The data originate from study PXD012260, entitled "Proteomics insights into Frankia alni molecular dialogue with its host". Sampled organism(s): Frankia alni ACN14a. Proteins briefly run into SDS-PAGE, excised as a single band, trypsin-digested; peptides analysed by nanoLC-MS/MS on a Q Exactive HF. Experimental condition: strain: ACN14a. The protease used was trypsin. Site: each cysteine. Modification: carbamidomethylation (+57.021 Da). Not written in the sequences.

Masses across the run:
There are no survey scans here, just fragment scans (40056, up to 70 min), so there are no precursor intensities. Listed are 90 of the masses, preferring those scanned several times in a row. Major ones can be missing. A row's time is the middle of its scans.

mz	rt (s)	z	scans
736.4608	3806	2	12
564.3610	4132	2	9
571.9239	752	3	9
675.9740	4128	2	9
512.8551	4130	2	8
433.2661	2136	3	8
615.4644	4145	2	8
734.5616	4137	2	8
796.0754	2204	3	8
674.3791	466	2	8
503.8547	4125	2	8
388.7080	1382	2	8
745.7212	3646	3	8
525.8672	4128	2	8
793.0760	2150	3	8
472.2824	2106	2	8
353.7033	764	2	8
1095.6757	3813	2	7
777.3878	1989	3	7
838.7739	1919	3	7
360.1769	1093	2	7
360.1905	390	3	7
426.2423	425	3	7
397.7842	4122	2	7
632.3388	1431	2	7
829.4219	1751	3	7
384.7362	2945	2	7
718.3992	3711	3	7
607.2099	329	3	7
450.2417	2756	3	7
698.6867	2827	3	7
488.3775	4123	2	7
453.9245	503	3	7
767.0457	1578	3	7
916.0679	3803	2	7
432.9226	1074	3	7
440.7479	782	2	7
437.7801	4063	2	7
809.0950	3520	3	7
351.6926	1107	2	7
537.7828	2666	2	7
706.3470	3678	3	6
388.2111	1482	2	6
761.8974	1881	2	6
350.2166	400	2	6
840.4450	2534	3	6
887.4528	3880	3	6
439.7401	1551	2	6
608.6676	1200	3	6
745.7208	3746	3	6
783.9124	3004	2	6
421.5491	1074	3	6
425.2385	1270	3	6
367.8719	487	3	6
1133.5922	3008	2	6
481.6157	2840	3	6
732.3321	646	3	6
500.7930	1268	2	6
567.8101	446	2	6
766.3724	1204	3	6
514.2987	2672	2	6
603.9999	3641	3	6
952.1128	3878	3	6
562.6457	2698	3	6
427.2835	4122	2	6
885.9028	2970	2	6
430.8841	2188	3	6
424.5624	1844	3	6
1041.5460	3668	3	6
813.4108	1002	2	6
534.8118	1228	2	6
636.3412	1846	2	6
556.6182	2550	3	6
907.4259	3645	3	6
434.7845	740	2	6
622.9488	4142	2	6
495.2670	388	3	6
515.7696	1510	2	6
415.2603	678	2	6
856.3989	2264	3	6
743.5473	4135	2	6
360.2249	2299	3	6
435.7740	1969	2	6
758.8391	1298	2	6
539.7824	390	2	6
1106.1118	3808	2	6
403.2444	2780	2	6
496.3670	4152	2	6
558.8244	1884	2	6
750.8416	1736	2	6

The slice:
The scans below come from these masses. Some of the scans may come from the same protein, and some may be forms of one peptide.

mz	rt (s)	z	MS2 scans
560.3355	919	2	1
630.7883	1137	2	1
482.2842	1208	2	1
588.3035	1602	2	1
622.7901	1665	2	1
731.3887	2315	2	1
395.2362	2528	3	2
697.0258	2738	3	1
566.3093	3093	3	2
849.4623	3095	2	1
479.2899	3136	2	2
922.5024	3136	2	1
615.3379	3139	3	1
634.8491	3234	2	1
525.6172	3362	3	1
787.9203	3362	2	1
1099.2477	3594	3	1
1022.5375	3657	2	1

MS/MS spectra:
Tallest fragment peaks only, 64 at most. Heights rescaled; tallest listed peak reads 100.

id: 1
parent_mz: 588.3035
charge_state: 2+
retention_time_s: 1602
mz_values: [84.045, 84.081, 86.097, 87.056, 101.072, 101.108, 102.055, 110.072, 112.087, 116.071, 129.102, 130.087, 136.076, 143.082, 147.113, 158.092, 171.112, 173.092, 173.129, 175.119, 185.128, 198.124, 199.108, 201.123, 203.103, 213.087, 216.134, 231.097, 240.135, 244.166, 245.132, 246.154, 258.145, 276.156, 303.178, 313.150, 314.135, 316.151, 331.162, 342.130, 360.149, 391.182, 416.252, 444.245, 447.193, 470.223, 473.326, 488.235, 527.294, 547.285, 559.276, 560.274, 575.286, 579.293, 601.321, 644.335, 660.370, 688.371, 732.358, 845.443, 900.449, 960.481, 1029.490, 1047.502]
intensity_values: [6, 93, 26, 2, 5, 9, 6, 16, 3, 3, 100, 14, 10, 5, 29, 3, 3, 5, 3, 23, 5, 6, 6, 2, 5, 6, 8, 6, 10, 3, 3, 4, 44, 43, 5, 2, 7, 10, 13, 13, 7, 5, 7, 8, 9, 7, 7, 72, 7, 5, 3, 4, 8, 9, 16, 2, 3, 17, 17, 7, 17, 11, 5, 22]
Interpretation: KSDIMLPDEK
Estimated probability: 0.99
Could also be: nothing close
From: Regulatory protein cII (Partial) (FRAAL5440, Q0REN5)
Annotated peaks:
- 129.102: y1-H2O
- 84.081: Imm-K-NH3
- 488.235: y4
- 258.145: y2-H2O
- 276.156: y2
- 147.113: y1
- 86.097: Imm-L/I
- 1047.502: y9
- 688.371: b6
- 900.449: b8
- 732.358: y6
- 601.321: y5
- 130.087: y1-NH3
- 342.130: internal PDE
- 331.162: b3
- 316.151: internal SDI
- 101.108: a1
- 579.293: p-H2O 2+
- 447.193: internal SDIM
- 575.286: b5
- 444.245: b4
- 216.134: b2
- 314.135: b3-NH3
- 470.223: y4-H2O
- 845.443: y7
- 416.252: a4
- 199.108: b2-NH3
- 102.055: Imm-E
- 84.045: Imm-E-H2O
- 213.087: internal PD
- 198.124: b2-H2O
- 391.182: y3
- 1029.490: b9
- 245.132: internal IM
- 313.150: b3-H2O

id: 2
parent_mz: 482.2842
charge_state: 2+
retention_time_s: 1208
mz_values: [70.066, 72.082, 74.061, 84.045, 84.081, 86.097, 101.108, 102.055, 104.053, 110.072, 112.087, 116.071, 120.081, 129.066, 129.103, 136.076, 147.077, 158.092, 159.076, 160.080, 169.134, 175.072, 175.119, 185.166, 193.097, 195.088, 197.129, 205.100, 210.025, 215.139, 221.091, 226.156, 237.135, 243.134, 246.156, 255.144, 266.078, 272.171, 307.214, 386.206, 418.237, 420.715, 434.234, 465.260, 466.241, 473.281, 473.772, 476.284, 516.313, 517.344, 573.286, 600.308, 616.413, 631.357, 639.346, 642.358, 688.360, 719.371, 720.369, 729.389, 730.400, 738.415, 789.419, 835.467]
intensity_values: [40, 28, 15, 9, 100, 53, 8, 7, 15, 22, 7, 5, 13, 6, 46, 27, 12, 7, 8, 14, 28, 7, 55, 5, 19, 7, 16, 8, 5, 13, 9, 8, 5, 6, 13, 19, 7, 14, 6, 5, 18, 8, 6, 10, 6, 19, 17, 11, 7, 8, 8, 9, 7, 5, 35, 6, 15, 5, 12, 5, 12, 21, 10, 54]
Interpretation: KPVYSLTR
Estimated probability: 0.99
Could also be: nothing close
From: Regulatory protein cII (Partial) (FRAAL5440, Q0REN5)
Annotated peaks:
- 84.081: Imm-K-NH3
- 175.119: y1
- 835.467: y7
- 86.097: Imm-L/I
- 70.066: Imm-P
- 639.346: y5
- 169.134: internal PV-CO
- 72.082: Imm-V
- 136.076: Imm-Y
- 738.415: y6
- 473.281: p-H2O 2+
- 418.237: y7 2+
- 473.772: p-NH3 2+
- 197.129: internal PV
- 74.061: Imm-T
- 215.139: internal LT
- 476.284: y4
- 226.156: b2
- 101.108: a1
- 112.087: Imm-R-NH3
- 158.092: y1-NH3
- 307.214: b3-H2O

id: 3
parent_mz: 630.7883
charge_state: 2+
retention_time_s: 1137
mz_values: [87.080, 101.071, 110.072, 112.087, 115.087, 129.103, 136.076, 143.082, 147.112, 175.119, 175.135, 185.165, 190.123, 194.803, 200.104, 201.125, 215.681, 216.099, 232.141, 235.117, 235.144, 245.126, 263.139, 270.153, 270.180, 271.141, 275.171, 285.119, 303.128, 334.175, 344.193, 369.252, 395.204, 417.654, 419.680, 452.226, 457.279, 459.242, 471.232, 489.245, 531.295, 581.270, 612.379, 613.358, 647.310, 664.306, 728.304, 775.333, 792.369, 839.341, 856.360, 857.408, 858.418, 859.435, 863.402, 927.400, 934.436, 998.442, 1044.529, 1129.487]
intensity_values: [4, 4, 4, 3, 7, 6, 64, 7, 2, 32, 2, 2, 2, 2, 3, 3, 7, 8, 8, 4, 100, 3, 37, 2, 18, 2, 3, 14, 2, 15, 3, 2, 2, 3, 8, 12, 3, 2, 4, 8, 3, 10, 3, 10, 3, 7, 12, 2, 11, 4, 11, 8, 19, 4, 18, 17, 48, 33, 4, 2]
Interpretation: YVAAQM(ox)EGGYR
Estimated probability: 0.99
Could also be: nothing close
From: Regulatory protein cII (Partial) (FRAAL5440, Q0REN5)
Annotated peaks:
- 235.144: a2
- 136.076: Imm-Y
- 934.436: y9-CH4SO
- 263.139: b2
- 998.442: y9
- 175.119: y1
- 863.402: y8-CH4SO
- 927.400: y8
- 334.175: b3
- 728.304: y6
- 452.226: y4
- 856.360: y7
- 792.369: y7-CH4SO
- 581.270: y5
- 419.680: y7-H2O 2+
- 664.306: y6-CH4SO
- 143.082: internal AA
- 115.087: internal AA-CO
- 101.071: Imm-Q
- 839.341: y7-NH3
- 245.126: b2-H2O
- 200.104: internal AQ
- 112.087: Imm-R-NH3
- 395.204: y3
- 271.141: internal AAQ

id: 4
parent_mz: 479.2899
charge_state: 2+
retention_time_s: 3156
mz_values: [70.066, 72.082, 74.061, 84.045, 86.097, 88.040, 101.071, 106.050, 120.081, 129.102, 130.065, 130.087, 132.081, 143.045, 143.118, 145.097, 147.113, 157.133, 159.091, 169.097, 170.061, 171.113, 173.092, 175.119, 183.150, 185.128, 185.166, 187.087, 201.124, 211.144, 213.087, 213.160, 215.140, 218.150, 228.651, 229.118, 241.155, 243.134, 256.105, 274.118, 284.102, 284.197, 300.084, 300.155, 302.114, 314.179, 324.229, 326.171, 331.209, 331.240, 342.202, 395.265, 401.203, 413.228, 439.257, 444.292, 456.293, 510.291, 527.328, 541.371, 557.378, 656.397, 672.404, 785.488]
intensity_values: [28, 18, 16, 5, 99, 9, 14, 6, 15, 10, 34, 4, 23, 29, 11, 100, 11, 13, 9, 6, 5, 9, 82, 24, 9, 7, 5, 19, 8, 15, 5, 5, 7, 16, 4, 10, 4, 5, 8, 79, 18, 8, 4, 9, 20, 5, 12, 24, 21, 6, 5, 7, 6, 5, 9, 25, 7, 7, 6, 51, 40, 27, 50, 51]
Interpretation: TALDLLGVR
Estimated probability: 0.99
Could also be: nothing close
From: Heat shock protein, hsp90-family (FRAAL0126, Q0RUD5)
Annotated peaks:
- 145.097: a2
- 86.097: Imm-L/I
- 173.092: b2
- 785.488: y7
- 672.404: y6
- 557.378: y5
- 444.292: y4
- 175.119: y1
- 331.209: y3
- 72.082: Imm-V
- 74.061: a1
- 157.133: internal AL-CO
- 143.118: internal LG-CO
- 229.118: internal LD
- 171.113: internal LG
- 88.040: Imm-D
- 300.155: internal ALD
- 201.124: internal LD-CO
- 284.197: internal LLG
- 185.128: internal AL
- 401.203: b4
- 342.202: internal LDL
- 314.179: y3-NH3

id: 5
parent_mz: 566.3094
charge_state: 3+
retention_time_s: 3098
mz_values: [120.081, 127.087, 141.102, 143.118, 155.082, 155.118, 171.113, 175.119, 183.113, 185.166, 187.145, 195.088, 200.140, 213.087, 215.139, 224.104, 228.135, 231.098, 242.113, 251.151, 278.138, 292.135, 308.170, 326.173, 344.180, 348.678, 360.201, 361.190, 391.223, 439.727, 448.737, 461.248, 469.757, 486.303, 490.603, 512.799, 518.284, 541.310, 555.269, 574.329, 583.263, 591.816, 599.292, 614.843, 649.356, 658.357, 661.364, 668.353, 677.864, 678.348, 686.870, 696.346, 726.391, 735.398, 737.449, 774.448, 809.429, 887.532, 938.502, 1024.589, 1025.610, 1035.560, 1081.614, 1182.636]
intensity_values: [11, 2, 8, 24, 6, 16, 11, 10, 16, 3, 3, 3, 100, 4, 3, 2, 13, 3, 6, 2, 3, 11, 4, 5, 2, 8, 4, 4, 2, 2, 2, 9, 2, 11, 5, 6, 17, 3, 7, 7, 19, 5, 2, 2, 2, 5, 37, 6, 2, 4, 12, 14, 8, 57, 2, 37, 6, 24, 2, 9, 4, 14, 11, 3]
Interpretation: NIPGSFGHLISLTANR
Estimated probability: 0.99
Could also be: nothing close
From: Regulatory protein cII (Partial) (FRAAL5440, Q0REN5)
Annotated peaks:
- 200.140: a2
- 735.398: y14 2+
- 774.448: y7
- 661.364: y6
- 887.532: y8
- 583.263: internal PGSFGH
- 228.135: b2
- 686.870: y13 2+
- 120.081: Imm-F
- 1081.614: y10
- 175.119: y1
- 461.248: y4
- 1024.589: y9
- 726.391: y14-H2O 2+
- 574.329: y5
- 155.082: internal PG
- 512.799: y9 2+
- 242.113: internal PGS
- 490.603: y14 3+
- 658.357: y12 2+
- 360.201: y3
- 308.170: internal GHL
- 187.145: internal LT-CO
- 541.310: y10 2+
- 215.139: internal LT
- 195.088: internal GH
- 614.843: y11 2+
- 649.356: y12-H2O 2+
- 677.864: y13-H2O 2+
- 251.151: internal HL
- 224.104: internal PGS-H2O
- 127.087: internal PG-CO

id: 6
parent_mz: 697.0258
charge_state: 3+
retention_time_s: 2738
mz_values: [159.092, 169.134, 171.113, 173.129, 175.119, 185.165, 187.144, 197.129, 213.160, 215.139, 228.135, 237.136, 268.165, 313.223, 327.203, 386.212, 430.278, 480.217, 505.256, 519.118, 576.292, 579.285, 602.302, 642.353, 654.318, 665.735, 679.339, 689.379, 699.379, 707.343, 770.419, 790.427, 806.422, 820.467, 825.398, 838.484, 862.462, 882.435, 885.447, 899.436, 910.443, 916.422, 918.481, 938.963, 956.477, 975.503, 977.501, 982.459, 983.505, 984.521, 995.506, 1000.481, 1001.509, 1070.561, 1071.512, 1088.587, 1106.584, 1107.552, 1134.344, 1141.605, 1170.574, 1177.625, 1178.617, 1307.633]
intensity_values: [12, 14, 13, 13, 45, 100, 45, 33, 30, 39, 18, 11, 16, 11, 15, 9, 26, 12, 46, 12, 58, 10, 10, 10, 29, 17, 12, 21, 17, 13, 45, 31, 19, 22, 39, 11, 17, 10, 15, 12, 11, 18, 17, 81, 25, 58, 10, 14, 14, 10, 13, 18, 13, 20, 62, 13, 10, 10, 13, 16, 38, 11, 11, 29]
Interpretation: VLGGIGGEVHVDADAGPDALAR
Estimated probability: 0.99
Could also be: nothing close
From: Heat shock protein, hsp90-family (FRAAL0126, Q0RUD5)
Annotated peaks:
- 185.165: a2
- 938.963: y20 2+
- 1071.512: y11
- 175.119: y1
- 770.419: y8
- 825.398: y17 2+
- 1170.574: y12
- 213.160: b2
- 1307.633: y13
- 654.318: y13 2+
- 430.278: y4
- 956.477: y10
- 228.135: internal LGG
- 699.379: y7
- 327.203: b4
- 885.447: y9
- 995.506: y21 2+
- 171.113: internal LG
- 910.443: y19 2+
- 237.136: internal VH
- 642.353: y6

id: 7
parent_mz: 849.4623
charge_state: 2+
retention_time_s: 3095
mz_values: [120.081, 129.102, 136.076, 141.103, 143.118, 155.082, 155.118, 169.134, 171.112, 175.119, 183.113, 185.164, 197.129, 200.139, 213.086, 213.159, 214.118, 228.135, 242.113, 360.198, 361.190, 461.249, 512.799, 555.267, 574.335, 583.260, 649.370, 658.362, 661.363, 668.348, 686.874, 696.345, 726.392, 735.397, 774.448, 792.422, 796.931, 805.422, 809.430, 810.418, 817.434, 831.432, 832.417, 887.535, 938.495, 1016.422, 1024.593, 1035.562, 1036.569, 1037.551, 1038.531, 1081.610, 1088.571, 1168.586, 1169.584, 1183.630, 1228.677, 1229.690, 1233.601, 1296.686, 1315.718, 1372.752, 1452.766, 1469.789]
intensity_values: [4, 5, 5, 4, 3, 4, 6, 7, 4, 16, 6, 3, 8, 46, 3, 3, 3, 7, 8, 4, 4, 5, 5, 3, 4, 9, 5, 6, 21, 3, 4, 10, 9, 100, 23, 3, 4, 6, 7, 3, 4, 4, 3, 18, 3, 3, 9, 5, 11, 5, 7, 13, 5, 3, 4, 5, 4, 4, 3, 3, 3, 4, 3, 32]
Interpretation: NIPGSFGHLISLTANR as its M+1 isotope
Estimated probability: 0.99
Could also be: nothing close
From: Regulatory protein cII (Partial) (FRAAL5440, Q0REN5)
Annotated peaks:
- 735.397: y14 2+
- 200.139: a2
- 1469.789: y14
- 774.448: y7
- 661.363: y6
- 887.535: y8
- 175.119: y1
- 1081.610: y10
- 1036.569: b10
- 726.392: y14-H2O 2+
- 583.260: internal PGSFGH
- 1024.593: y9
- 242.113: internal PGS
- 228.135: b2
- 658.362: y12 2+
- 461.249: y4
- 512.799: y9 2+
- 574.335: y5
- 1372.752: y13
- 155.082: internal PG
- 1229.690: y11 isotope
- 686.874: y13 2+
- 1228.677: y11
- 120.081: Imm-F
- 360.198: y3
- 1452.766: y14-NH3
- 1315.718: y12

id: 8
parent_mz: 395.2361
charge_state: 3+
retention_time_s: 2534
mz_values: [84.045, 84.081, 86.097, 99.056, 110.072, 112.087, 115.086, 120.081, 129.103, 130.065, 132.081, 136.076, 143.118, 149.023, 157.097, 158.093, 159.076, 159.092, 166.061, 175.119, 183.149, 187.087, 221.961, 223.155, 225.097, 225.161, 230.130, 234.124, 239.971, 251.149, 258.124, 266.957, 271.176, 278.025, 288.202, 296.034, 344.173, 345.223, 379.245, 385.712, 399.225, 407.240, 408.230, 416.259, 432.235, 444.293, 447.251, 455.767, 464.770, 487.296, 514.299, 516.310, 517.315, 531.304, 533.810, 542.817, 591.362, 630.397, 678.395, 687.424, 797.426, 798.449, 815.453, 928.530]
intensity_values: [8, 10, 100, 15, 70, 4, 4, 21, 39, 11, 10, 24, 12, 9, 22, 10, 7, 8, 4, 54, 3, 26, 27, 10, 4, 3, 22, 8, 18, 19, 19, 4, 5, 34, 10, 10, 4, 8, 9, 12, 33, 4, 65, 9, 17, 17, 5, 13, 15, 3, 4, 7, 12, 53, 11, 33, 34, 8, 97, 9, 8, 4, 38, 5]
Interpretation: VGVLHSFGVLR
Estimated probability: 0.99
Could also be: nothing close
From: Heat shock protein, hsp90-family (FRAAL0126, Q0RUD5)
Annotated peaks:
- 86.097: Imm-L/I
- 678.395: y6
- 110.072: Imm-H
- 408.230: y7 2+
- 175.119: y1
- 129.103: a2
- 815.453: y7
- 591.362: y5
- 399.225: b8 2+
- 542.817: y10 2+
- 157.097: b2
- 120.081: Imm-F
- 251.149: internal LH
- 444.293: y4
- 464.770: y8 2+
- 455.767: y8-H2O 2+
- 533.810: y10-H2O 2+
- 223.155: internal LH-CO
- 158.093: y1-NH3
- 288.202: y2
- 797.426: b8
- 271.176: y2-NH3
- 928.530: y8
- 225.097: internal HS
- 407.240: internal GVLH
- 514.299: y9 2+
- 112.087: Imm-R-NH3

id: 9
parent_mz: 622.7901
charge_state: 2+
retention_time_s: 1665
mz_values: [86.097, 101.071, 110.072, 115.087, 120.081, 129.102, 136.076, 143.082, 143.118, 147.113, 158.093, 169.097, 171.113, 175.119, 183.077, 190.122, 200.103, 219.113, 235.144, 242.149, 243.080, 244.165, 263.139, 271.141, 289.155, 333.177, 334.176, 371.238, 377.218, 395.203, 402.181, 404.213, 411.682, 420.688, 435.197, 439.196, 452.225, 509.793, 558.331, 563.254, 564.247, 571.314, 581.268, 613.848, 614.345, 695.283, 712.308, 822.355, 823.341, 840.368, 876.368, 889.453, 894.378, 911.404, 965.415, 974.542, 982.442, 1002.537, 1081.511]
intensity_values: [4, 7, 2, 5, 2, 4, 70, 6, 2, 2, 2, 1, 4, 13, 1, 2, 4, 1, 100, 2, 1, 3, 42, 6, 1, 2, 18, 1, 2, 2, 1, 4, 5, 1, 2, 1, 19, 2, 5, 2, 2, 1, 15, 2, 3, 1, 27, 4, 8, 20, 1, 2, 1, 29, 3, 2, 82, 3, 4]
Relative to scan 3, the neutral mass is about 16.00 Da lighter. Recurring here: scan 3's b2, b3, y1, y3, y4 and y5. Moved by the same mass: that scan's y6 to 712.308, y7 to 840.368, y8 to 911.404, y9 to 982.442.
Interpretation: YVAAQMEGGYR
Estimated probability: 0.99
Could also be: nothing close
From: Regulatory protein cII (Partial) (FRAAL5440, Q0REN5)
Annotated peaks:
- 235.144: a2
- 982.442: y9
- 136.076: Imm-Y
- 263.139: b2
- 911.404: y8
- 712.308: y6
- 840.368: y7
- 452.225: y4
- 334.176: b3
- 581.268: y5
- 175.119: y1
- 823.341: y7-NH3
- 101.071: Imm-Q
- 271.141: internal AAQ
- 143.082: internal AA
- 411.682: y7-H2O 2+
- 115.087: internal AA-CO
- 1081.511: y10
- 200.103: internal AQ
- 822.355: y7-H2O
- 171.113: internal VA
- 965.415: y9-NH3
- 143.118: internal VA-CO
- 242.149: internal VAA
- 395.203: y3
- 435.197: y4-NH3
- 564.247: y5-NH3
- 158.093: y1-NH3
- 563.254: y5-H2O
- 695.283: y6-NH3
- 402.181: internal AAQM
- 420.688: y7 2+
- 894.378: y8-NH3

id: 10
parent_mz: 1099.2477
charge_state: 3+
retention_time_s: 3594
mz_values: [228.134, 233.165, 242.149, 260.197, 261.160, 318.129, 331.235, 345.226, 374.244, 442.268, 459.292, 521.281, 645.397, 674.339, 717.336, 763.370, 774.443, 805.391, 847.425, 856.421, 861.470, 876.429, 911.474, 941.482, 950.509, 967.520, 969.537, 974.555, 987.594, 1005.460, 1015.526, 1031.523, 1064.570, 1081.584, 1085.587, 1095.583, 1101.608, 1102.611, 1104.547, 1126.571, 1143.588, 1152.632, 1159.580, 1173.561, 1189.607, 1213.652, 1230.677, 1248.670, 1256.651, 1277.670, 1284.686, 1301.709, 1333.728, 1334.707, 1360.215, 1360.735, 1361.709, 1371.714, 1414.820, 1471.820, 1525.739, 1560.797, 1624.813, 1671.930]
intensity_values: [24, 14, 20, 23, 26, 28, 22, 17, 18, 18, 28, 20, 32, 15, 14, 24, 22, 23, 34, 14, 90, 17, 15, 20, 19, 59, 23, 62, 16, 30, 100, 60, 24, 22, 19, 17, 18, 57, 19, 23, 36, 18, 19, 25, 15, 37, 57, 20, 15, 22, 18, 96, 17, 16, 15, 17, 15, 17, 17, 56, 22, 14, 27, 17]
Interpretation: LFLM(ox)PGHVGLAEDEVSLGIAQQLSESVQALK
Estimated probability: 0.99
Could also be: nothing close
From: Regulatory protein cII (Partial) (FRAAL5440, Q0REN5)
Annotated peaks:
- 1301.709: y12
- 861.470: y8
- 974.555: y9
- 1102.611: y10
- 1230.677: y11
- 1471.820: y14
- 1213.652: y11-NH3
- 847.425: b16-H2O 2+
- 645.397: y6
- 459.292: y4
- 1624.813: b15
- 261.160: b2
- 228.134: internal VQ
- 763.370: b14 2+
- 260.197: y2
- 331.235: y3
- 774.443: y7
- 1525.739: b14
- 1081.584: b10
- 941.482: b18 2+
- 521.281: b4
- 242.149: internal QL
- 1085.587: y10-NH3
- 950.509: y18 2+
- 374.244: b3
- 442.268: y4-NH3
- 1152.632: b11
- 1284.686: y12-NH3
- 1671.930: y16
- 911.474: b8
- 856.421: b16 2+
- 233.165: a2

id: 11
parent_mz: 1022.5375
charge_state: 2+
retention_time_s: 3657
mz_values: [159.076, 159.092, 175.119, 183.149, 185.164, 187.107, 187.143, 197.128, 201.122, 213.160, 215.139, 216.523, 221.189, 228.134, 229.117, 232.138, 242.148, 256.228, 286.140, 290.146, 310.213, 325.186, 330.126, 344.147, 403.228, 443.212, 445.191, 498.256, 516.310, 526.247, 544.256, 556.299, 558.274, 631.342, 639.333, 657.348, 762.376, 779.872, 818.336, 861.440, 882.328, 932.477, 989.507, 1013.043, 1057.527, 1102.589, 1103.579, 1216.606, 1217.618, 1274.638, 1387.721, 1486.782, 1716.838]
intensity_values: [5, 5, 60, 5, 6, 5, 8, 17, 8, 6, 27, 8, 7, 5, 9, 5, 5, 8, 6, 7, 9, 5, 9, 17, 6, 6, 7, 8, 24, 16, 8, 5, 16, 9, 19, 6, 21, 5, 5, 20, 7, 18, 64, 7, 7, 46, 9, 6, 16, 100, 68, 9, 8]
Interpretation: LTLDDVLGDLGAVMDLLDR
Estimated probability: 0.99
Could also be: nothing close
From: Heat shock protein, hsp90-family (FRAAL0126, Q0RUD5)
Annotated peaks:
- 1274.638: y12
- 1387.721: y13
- 989.507: y9
- 175.119: y1
- 1102.589: y10
- 215.139: b2
- 516.310: y4
- 762.376: y6
- 861.440: y7
- 639.333: b6-H2O
- 932.477: y8
- 344.147: internal LDD
- 197.128: b2-H2O
- 558.274: b5
- 1217.618: y11
- 1486.782: y14
- 631.342: y5
- 310.213: b3-H2O
- 229.117: internal LD
- 201.122: internal LD-CO
- 187.143: a2
- 1716.838: y16
- 290.146: y2
- 445.191: internal TLDD
- 286.140: internal LGD
- 657.348: b6
- 403.228: y3
- 443.212: internal LDDV
- 185.164: internal VL-CO
- 213.160: internal VL
- 242.148: internal LGA
- 228.134: internal GAV

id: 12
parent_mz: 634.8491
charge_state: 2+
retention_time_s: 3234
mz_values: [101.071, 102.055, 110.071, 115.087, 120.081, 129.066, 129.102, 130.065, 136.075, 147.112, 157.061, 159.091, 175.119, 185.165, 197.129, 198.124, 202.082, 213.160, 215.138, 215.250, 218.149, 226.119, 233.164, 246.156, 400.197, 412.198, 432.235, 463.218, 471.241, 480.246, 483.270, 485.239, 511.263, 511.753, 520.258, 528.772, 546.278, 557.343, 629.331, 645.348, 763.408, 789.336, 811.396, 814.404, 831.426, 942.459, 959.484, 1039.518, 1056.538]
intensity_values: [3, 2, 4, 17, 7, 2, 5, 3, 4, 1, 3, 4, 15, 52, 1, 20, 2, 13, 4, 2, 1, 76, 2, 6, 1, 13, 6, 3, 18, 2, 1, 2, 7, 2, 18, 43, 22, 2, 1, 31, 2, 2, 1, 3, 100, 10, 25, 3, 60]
Interpretation: VIPQWVNWAR
Estimated probability: 0.99
Could also be: nothing close
From: Regulatory protein cII (Partial) (FRAAL5440, Q0REN5)
Annotated peaks:
- 831.426: y6
- 226.119: internal PQ
- 1056.538: y8
- 185.165: a2
- 528.772: y8 2+
- 645.348: y5
- 959.484: y7
- 546.278: y4
- 198.124: internal PQ-CO
- 520.258: y8-NH3 2+
- 175.119: y1
- 412.198: internal PQW
- 213.160: b2
- 942.459: y7-NH3
- 511.263: internal PQWV
- 246.156: y2
- 432.235: y3
- 159.091: Imm-W
- 814.404: y6-NH3
- 1039.518: y8-NH3
- 101.071: Imm-Q
- 480.246: y7 2+
- 400.197: internal WVN

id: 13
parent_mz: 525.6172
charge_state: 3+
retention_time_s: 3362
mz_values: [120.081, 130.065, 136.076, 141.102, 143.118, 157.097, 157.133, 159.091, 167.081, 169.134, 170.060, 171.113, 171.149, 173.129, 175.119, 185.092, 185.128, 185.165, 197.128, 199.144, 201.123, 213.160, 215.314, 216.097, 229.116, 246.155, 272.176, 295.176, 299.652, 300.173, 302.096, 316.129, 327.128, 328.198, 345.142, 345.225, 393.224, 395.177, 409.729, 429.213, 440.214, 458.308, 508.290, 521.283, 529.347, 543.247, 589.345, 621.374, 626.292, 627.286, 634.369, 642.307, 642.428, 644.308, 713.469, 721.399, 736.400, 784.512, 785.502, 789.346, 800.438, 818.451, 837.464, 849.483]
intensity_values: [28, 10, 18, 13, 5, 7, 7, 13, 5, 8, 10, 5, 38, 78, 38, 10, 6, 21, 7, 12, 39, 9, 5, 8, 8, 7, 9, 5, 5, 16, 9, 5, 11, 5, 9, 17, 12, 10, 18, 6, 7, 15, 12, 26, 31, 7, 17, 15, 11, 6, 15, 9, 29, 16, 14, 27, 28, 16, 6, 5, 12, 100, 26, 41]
Interpretation: LWENTLPSIQAFR
Estimated probability: 0.99
Could also be: nothing close
From: Regulatory protein cII (Partial) (FRAAL5440, Q0REN5)
Annotated peaks:
- 818.451: y7
- 175.119: y1
- 120.081: Imm-F
- 721.399: y6
- 521.283: y4
- 409.729: y7 2+
- 644.308: b5
- 300.173: b2
- 634.369: y5
- 159.091: Imm-W
- 393.224: y3
- 800.438: y7-H2O
- 626.292: b5-H2O
- 327.128: internal ENT-H2O
- 272.176: a2
- 345.142: internal ENT
- 429.213: b3

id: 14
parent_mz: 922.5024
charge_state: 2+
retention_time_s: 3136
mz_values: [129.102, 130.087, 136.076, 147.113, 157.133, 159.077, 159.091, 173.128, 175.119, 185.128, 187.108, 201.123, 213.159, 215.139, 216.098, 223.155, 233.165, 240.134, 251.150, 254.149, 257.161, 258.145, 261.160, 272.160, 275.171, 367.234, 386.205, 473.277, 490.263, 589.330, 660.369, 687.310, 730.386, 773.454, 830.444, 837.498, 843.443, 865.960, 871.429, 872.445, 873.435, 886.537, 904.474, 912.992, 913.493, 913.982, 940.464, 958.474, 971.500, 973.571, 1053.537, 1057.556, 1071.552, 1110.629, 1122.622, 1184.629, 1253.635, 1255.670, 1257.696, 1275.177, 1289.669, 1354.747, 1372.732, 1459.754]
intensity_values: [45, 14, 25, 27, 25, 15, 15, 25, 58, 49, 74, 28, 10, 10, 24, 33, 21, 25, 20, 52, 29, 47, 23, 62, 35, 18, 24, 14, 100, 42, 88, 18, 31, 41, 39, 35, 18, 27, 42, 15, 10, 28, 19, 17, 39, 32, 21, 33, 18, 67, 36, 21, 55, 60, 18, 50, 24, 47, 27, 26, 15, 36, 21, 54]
Interpretation: IASISDFHSLIAVSQQK
Estimated probability: 0.99
Could also be: nothing close
From: Regulatory protein cII (Partial) (FRAAL5440, Q0REN5)
Annotated peaks:
- 490.263: y4
- 660.369: y6
- 187.108: internal VS
- 973.571: y9
- 272.160: b3
- 1110.629: y10
- 1071.552: b10
- 1459.754: y13
- 254.149: b3-H2O
- 1184.629: b11
- 185.128: b2
- 1255.670: b12
- 258.145: y2-NH3
- 129.102: y1-H2O
- 589.330: y5
- 871.429: b8
- 773.454: y7
- 913.493: p-H2O 2+
- 830.444: y15 2+
- 1053.537: b10-H2O
- 1354.747: b13
- 275.171: y2
- 958.474: b9
- 913.982: p-NH3 2+
- 730.386: y13 2+
- 257.161: y2-H2O
- 886.537: y8
- 201.123: internal SI
- 1257.696: y11
- 147.113: y1
- 865.960: y16 2+
- 173.128: internal SI-CO
- 157.133: a2
- 386.205: y3-NH3
- 216.098: internal SQ
- 940.464: b9-H2O
- 1372.732: y12
- 367.234: b4-H2O
- 843.443: a8
- 159.077: internal AS
- 130.087: y1-NH3

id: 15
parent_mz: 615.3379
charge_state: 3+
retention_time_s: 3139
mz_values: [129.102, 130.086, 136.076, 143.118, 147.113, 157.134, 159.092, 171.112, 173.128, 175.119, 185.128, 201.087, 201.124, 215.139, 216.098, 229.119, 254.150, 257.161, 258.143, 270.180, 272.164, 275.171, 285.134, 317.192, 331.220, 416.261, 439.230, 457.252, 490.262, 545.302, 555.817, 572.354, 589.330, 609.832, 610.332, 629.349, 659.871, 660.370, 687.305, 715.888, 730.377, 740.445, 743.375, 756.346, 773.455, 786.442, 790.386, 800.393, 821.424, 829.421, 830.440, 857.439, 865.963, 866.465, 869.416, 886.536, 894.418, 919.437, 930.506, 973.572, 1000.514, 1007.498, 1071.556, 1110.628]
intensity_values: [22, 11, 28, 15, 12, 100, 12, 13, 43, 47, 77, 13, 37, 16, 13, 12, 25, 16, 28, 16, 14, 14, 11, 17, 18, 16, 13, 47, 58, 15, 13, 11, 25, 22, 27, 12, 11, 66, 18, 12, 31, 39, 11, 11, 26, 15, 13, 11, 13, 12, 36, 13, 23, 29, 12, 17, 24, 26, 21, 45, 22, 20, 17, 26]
Same neutral mass as scan 14, in a different charge state and at about the same time. The peaks in common include that scan's y6, y7, y8, y9, y10, y13 2+, y15 2+ and y16 2+.
Interpretation: IASISDFHSLIAVSQQK
Estimated probability: 0.99
Could also be: nothing close
From: Regulatory protein cII (Partial) (FRAAL5440, Q0REN5)
Annotated peaks:
- 157.134: a2
- 185.128: b2
- 660.370: y6
- 490.262: y4
- 973.572: y9
- 173.128: internal SI-CO
- 201.124: internal SI
- 830.440: y15 2+
- 730.377: y13 2+
- 866.465: y16 2+ isotope
- 258.143: y2-NH3
- 773.455: y7
- 1110.628: y10
- 589.330: y5
- 254.150: b3-H2O
- 865.963: y16 2+
- 129.102: y1-H2O
- 886.536: y8
- 1071.556: b10
- 257.161: y2-H2O
- 143.118: internal AV-CO
- 275.171: y2
- 272.164: b3
- 216.098: internal SQ
- 555.817: y10 2+
- 171.112: internal AV
- 821.424: y15-H2O 2+
- 857.439: y16-NH3 2+
- 629.349: y11 2+
- 147.113: y1
- 285.134: internal FH
- 130.086: y1-NH3
Another precursor seems to contribute: LDVWAHGDLPPAAALAAR/3 at m/z 615.33, with y1 175.119, b2 229.119, y3 317.192, y6 572.354, y8 740.445, b9 1007.498

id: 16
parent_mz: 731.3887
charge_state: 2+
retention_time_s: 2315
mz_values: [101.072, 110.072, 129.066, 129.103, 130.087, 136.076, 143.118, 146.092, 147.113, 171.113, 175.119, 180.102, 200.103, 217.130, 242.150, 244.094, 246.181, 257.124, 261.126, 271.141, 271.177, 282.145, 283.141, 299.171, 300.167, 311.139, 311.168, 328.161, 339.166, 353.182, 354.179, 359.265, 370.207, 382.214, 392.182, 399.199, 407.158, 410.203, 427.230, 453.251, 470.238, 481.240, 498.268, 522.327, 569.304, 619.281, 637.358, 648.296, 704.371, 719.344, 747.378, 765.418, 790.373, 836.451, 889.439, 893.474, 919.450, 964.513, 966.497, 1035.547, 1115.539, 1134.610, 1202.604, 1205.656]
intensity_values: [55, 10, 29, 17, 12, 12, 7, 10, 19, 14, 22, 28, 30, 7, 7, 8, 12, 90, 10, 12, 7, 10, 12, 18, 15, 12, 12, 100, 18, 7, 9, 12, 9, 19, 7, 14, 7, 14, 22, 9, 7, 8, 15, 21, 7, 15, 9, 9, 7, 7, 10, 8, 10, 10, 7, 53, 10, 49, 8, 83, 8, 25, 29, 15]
Interpretation: GAQAVAAGAQDYLVK
Estimated probability: 0.99
Could also be: nothing close
From: Sensory transduction histidine kinase (FRAAL0651, Q0RSX9)
Annotated peaks:
- 328.161: b4
- 257.124: b3
- 1035.547: y10
- 101.072: a2
- 893.474: y8
- 964.513: y9
- 200.103: internal AQ
- 129.066: b2
- 1134.610: y11
- 427.230: b5
- 522.327: y4
- 147.113: y1
- 299.171: internal QAV
- 129.103: y1-H2O
- 300.167: a4
- 498.268: b6
- 1205.656: y12
- 171.113: internal AV
- 410.203: b5-NH3
- 130.087: y1-NH3
- 271.141: internal AQA
- 246.181: y2
- 136.076: Imm-Y
- 311.139: b4-NH3
- 359.265: y3
- 836.451: y7
- 370.207: internal AQAV
- 637.358: y5
- 481.240: b6-NH3
- 765.418: y6
- 244.094: internal QD
- 569.304: b7
- 143.118: internal AV-CO
- 392.182: internal DYL
- 242.150: internal AVA
- 407.158: internal QDY

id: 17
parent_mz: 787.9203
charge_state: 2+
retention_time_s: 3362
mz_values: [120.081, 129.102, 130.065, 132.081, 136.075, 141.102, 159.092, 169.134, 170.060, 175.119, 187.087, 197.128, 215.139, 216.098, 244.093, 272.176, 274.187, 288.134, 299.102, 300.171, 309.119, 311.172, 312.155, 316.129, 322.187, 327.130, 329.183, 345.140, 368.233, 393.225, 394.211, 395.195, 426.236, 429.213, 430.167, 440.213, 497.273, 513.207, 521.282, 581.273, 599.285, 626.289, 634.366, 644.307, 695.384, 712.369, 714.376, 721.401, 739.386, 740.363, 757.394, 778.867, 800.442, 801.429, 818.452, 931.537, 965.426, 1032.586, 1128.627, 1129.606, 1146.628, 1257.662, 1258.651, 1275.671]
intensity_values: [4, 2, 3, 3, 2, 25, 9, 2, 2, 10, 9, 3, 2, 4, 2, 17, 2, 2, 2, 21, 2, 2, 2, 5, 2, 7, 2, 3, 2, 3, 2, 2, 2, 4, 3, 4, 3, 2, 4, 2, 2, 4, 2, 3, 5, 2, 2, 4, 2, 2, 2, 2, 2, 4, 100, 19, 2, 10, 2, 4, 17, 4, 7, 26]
Same neutral mass as scan 13, in a different charge state and at about the same time. Shared peaks include that scan's b3, b5, y1, y3, y4, y5, y6 and y7.
Interpretation: LWENTLPSIQAFR
Estimated probability: 0.99
Could also be: nothing close
From: Regulatory protein cII (Partial) (FRAAL5440, Q0REN5)
Annotated peaks:
- 818.452: y7
- 1275.671: y11
- 300.171: b2
- 931.537: y8
- 1146.628: y10
- 272.176: a2
- 1032.586: y9
- 175.119: y1
- 159.092: Imm-W
- 1258.651: y11-NH3
- 327.130: internal ENT-H2O
- 316.129: internal WE
- 429.213: b3
- 521.282: y4
- 1129.606: y10-NH3
- 1257.662: y11-H2O
- 120.081: Imm-F
- 721.401: y6
- 216.098: internal NT
- 801.429: y7-NH3
- 626.289: b5-H2O
- 644.307: b5
- 345.140: internal ENT
- 497.273: internal PSIQA
- 393.225: y3
- 197.128: internal TL-H2O
- 740.363: b6-NH3
- 426.236: internal NTLP
- 322.187: y2
- 329.183: internal NTL
- 311.172: internal NTL-H2O
- 215.139: internal TL
- 800.442: y7-H2O
- 288.134: internal WE-CO
- 757.394: b6
- 244.093: internal EN
- 634.366: y5

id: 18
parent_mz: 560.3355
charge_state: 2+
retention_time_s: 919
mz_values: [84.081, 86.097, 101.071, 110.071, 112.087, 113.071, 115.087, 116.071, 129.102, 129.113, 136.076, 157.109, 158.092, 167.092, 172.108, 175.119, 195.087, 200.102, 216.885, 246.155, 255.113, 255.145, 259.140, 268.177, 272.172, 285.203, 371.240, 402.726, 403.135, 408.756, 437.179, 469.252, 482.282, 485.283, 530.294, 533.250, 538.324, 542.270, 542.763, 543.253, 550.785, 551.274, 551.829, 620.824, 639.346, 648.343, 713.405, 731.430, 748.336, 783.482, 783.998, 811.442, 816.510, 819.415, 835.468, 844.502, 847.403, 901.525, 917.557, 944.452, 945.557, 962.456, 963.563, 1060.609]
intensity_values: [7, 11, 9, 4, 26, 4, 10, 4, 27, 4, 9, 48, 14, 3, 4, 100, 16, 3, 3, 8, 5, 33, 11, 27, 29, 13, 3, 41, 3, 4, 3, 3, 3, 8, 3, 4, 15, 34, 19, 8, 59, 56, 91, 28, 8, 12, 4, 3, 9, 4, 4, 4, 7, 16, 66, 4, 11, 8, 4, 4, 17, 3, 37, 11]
Compared with scan 2, this peptide measures about 156.10 Da heavier. The peaks in common include that scan's y1, y5 and y7.
Interpretation: RKPVYSLTR
Estimated probability: 0.99
Could also be: nothing close
From: Regulatory protein cII (Partial) (FRAAL5440, Q0REN5)
Annotated peaks:
- 175.119: y1
- 551.829: p-NH3 2+
- 835.468: y7
- 157.109: y1-H2O
- 963.563: y8
- 268.177: b2-NH3
- 112.087: Imm-R-NH3
- 945.557: b8
- 158.092: y1-NH3
- 285.203: b2
- 86.097: Imm-L/I
- 259.140: y2-NH3
- 136.076: Imm-Y
- 639.346: y5
- 816.510: a7
- 84.081: Imm-K-NH3
- 917.557: a8
- 129.113: a1
- 844.502: b7
- 713.405: b6-H2O
- 371.240: y3-H2O
- 731.430: b6
- 482.282: y8 2+
Another precursor seems to contribute: QADRYNVPR/2 at m/z 559.79, with b2 200.102, y2 272.172, y4 485.283, y5 648.343, b6 748.336, b7 847.403

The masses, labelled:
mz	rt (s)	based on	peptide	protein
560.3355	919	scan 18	RKPVYSLTR	Regulatory protein cII (Partial) (Q0REN5)
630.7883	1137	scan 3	YVAAQM(ox)EGGYR	Regulatory protein cII (Partial) (Q0REN5)
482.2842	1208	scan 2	KPVYSLTR	Regulatory protein cII (Partial) (Q0REN5)
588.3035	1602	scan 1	KSDIMLPDEK	Regulatory protein cII (Partial) (Q0REN5)
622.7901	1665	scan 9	YVAAQMEGGYR	Regulatory protein cII (Partial) (Q0REN5)
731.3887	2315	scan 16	GAQAVAAGAQDYLVK	Sensory transduction histidine kinase (Q0RSX9)
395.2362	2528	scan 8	VGVLHSFGVLR	Heat shock protein, hsp90-family (Q0RUD5)
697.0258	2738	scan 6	VLGGIGGEVHVDADAGPDALAR	Heat shock protein, hsp90-family (Q0RUD5)
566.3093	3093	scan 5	NIPGSFGHLISLTANR	Regulatory protein cII (Partial) (Q0REN5)
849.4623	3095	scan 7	NIPGSFGHLISLTANR as its M+1 isotope	Regulatory protein cII (Partial) (Q0REN5)
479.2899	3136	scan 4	TALDLLGVR	Heat shock protein, hsp90-family (Q0RUD5)
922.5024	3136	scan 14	IASISDFHSLIAVSQQK	Regulatory protein cII (Partial) (Q0REN5)
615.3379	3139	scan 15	IASISDFHSLIAVSQQK	Regulatory protein cII (Partial) (Q0REN5)
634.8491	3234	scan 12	VIPQWVNWAR	Regulatory protein cII (Partial) (Q0REN5)
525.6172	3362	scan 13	LWENTLPSIQAFR	Regulatory protein cII (Partial) (Q0REN5)
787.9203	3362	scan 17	LWENTLPSIQAFR	Regulatory protein cII (Partial) (Q0REN5)
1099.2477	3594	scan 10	LFLM(ox)PGHVGLAEDEVSLGIAQQLSESVQALK	Regulatory protein cII (Partial) (Q0REN5)
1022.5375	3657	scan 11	LTLDDVLGDLGAVMDLLDR	Heat shock protein, hsp90-family (Q0RUD5)

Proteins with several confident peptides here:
- Scans 1, 2, 3, 5, 7, 9, 10, 12, 13, 14, 15, 17 and 18: 9 peptides of Regulatory protein cII (Partial) (FRAAL5440, Q0REN5). These scans cover residues 12-58, 106-115, 177-223 and 232-244 of its 260 residues.
- Scans 4, 6, 8 and 11: 4 peptides of Heat shock protein, hsp90-family (FRAAL0126, Q0RUD5). These scans cover residues 577-585, 816-826, 980-998 and 1169-1190 of its 1227 residues.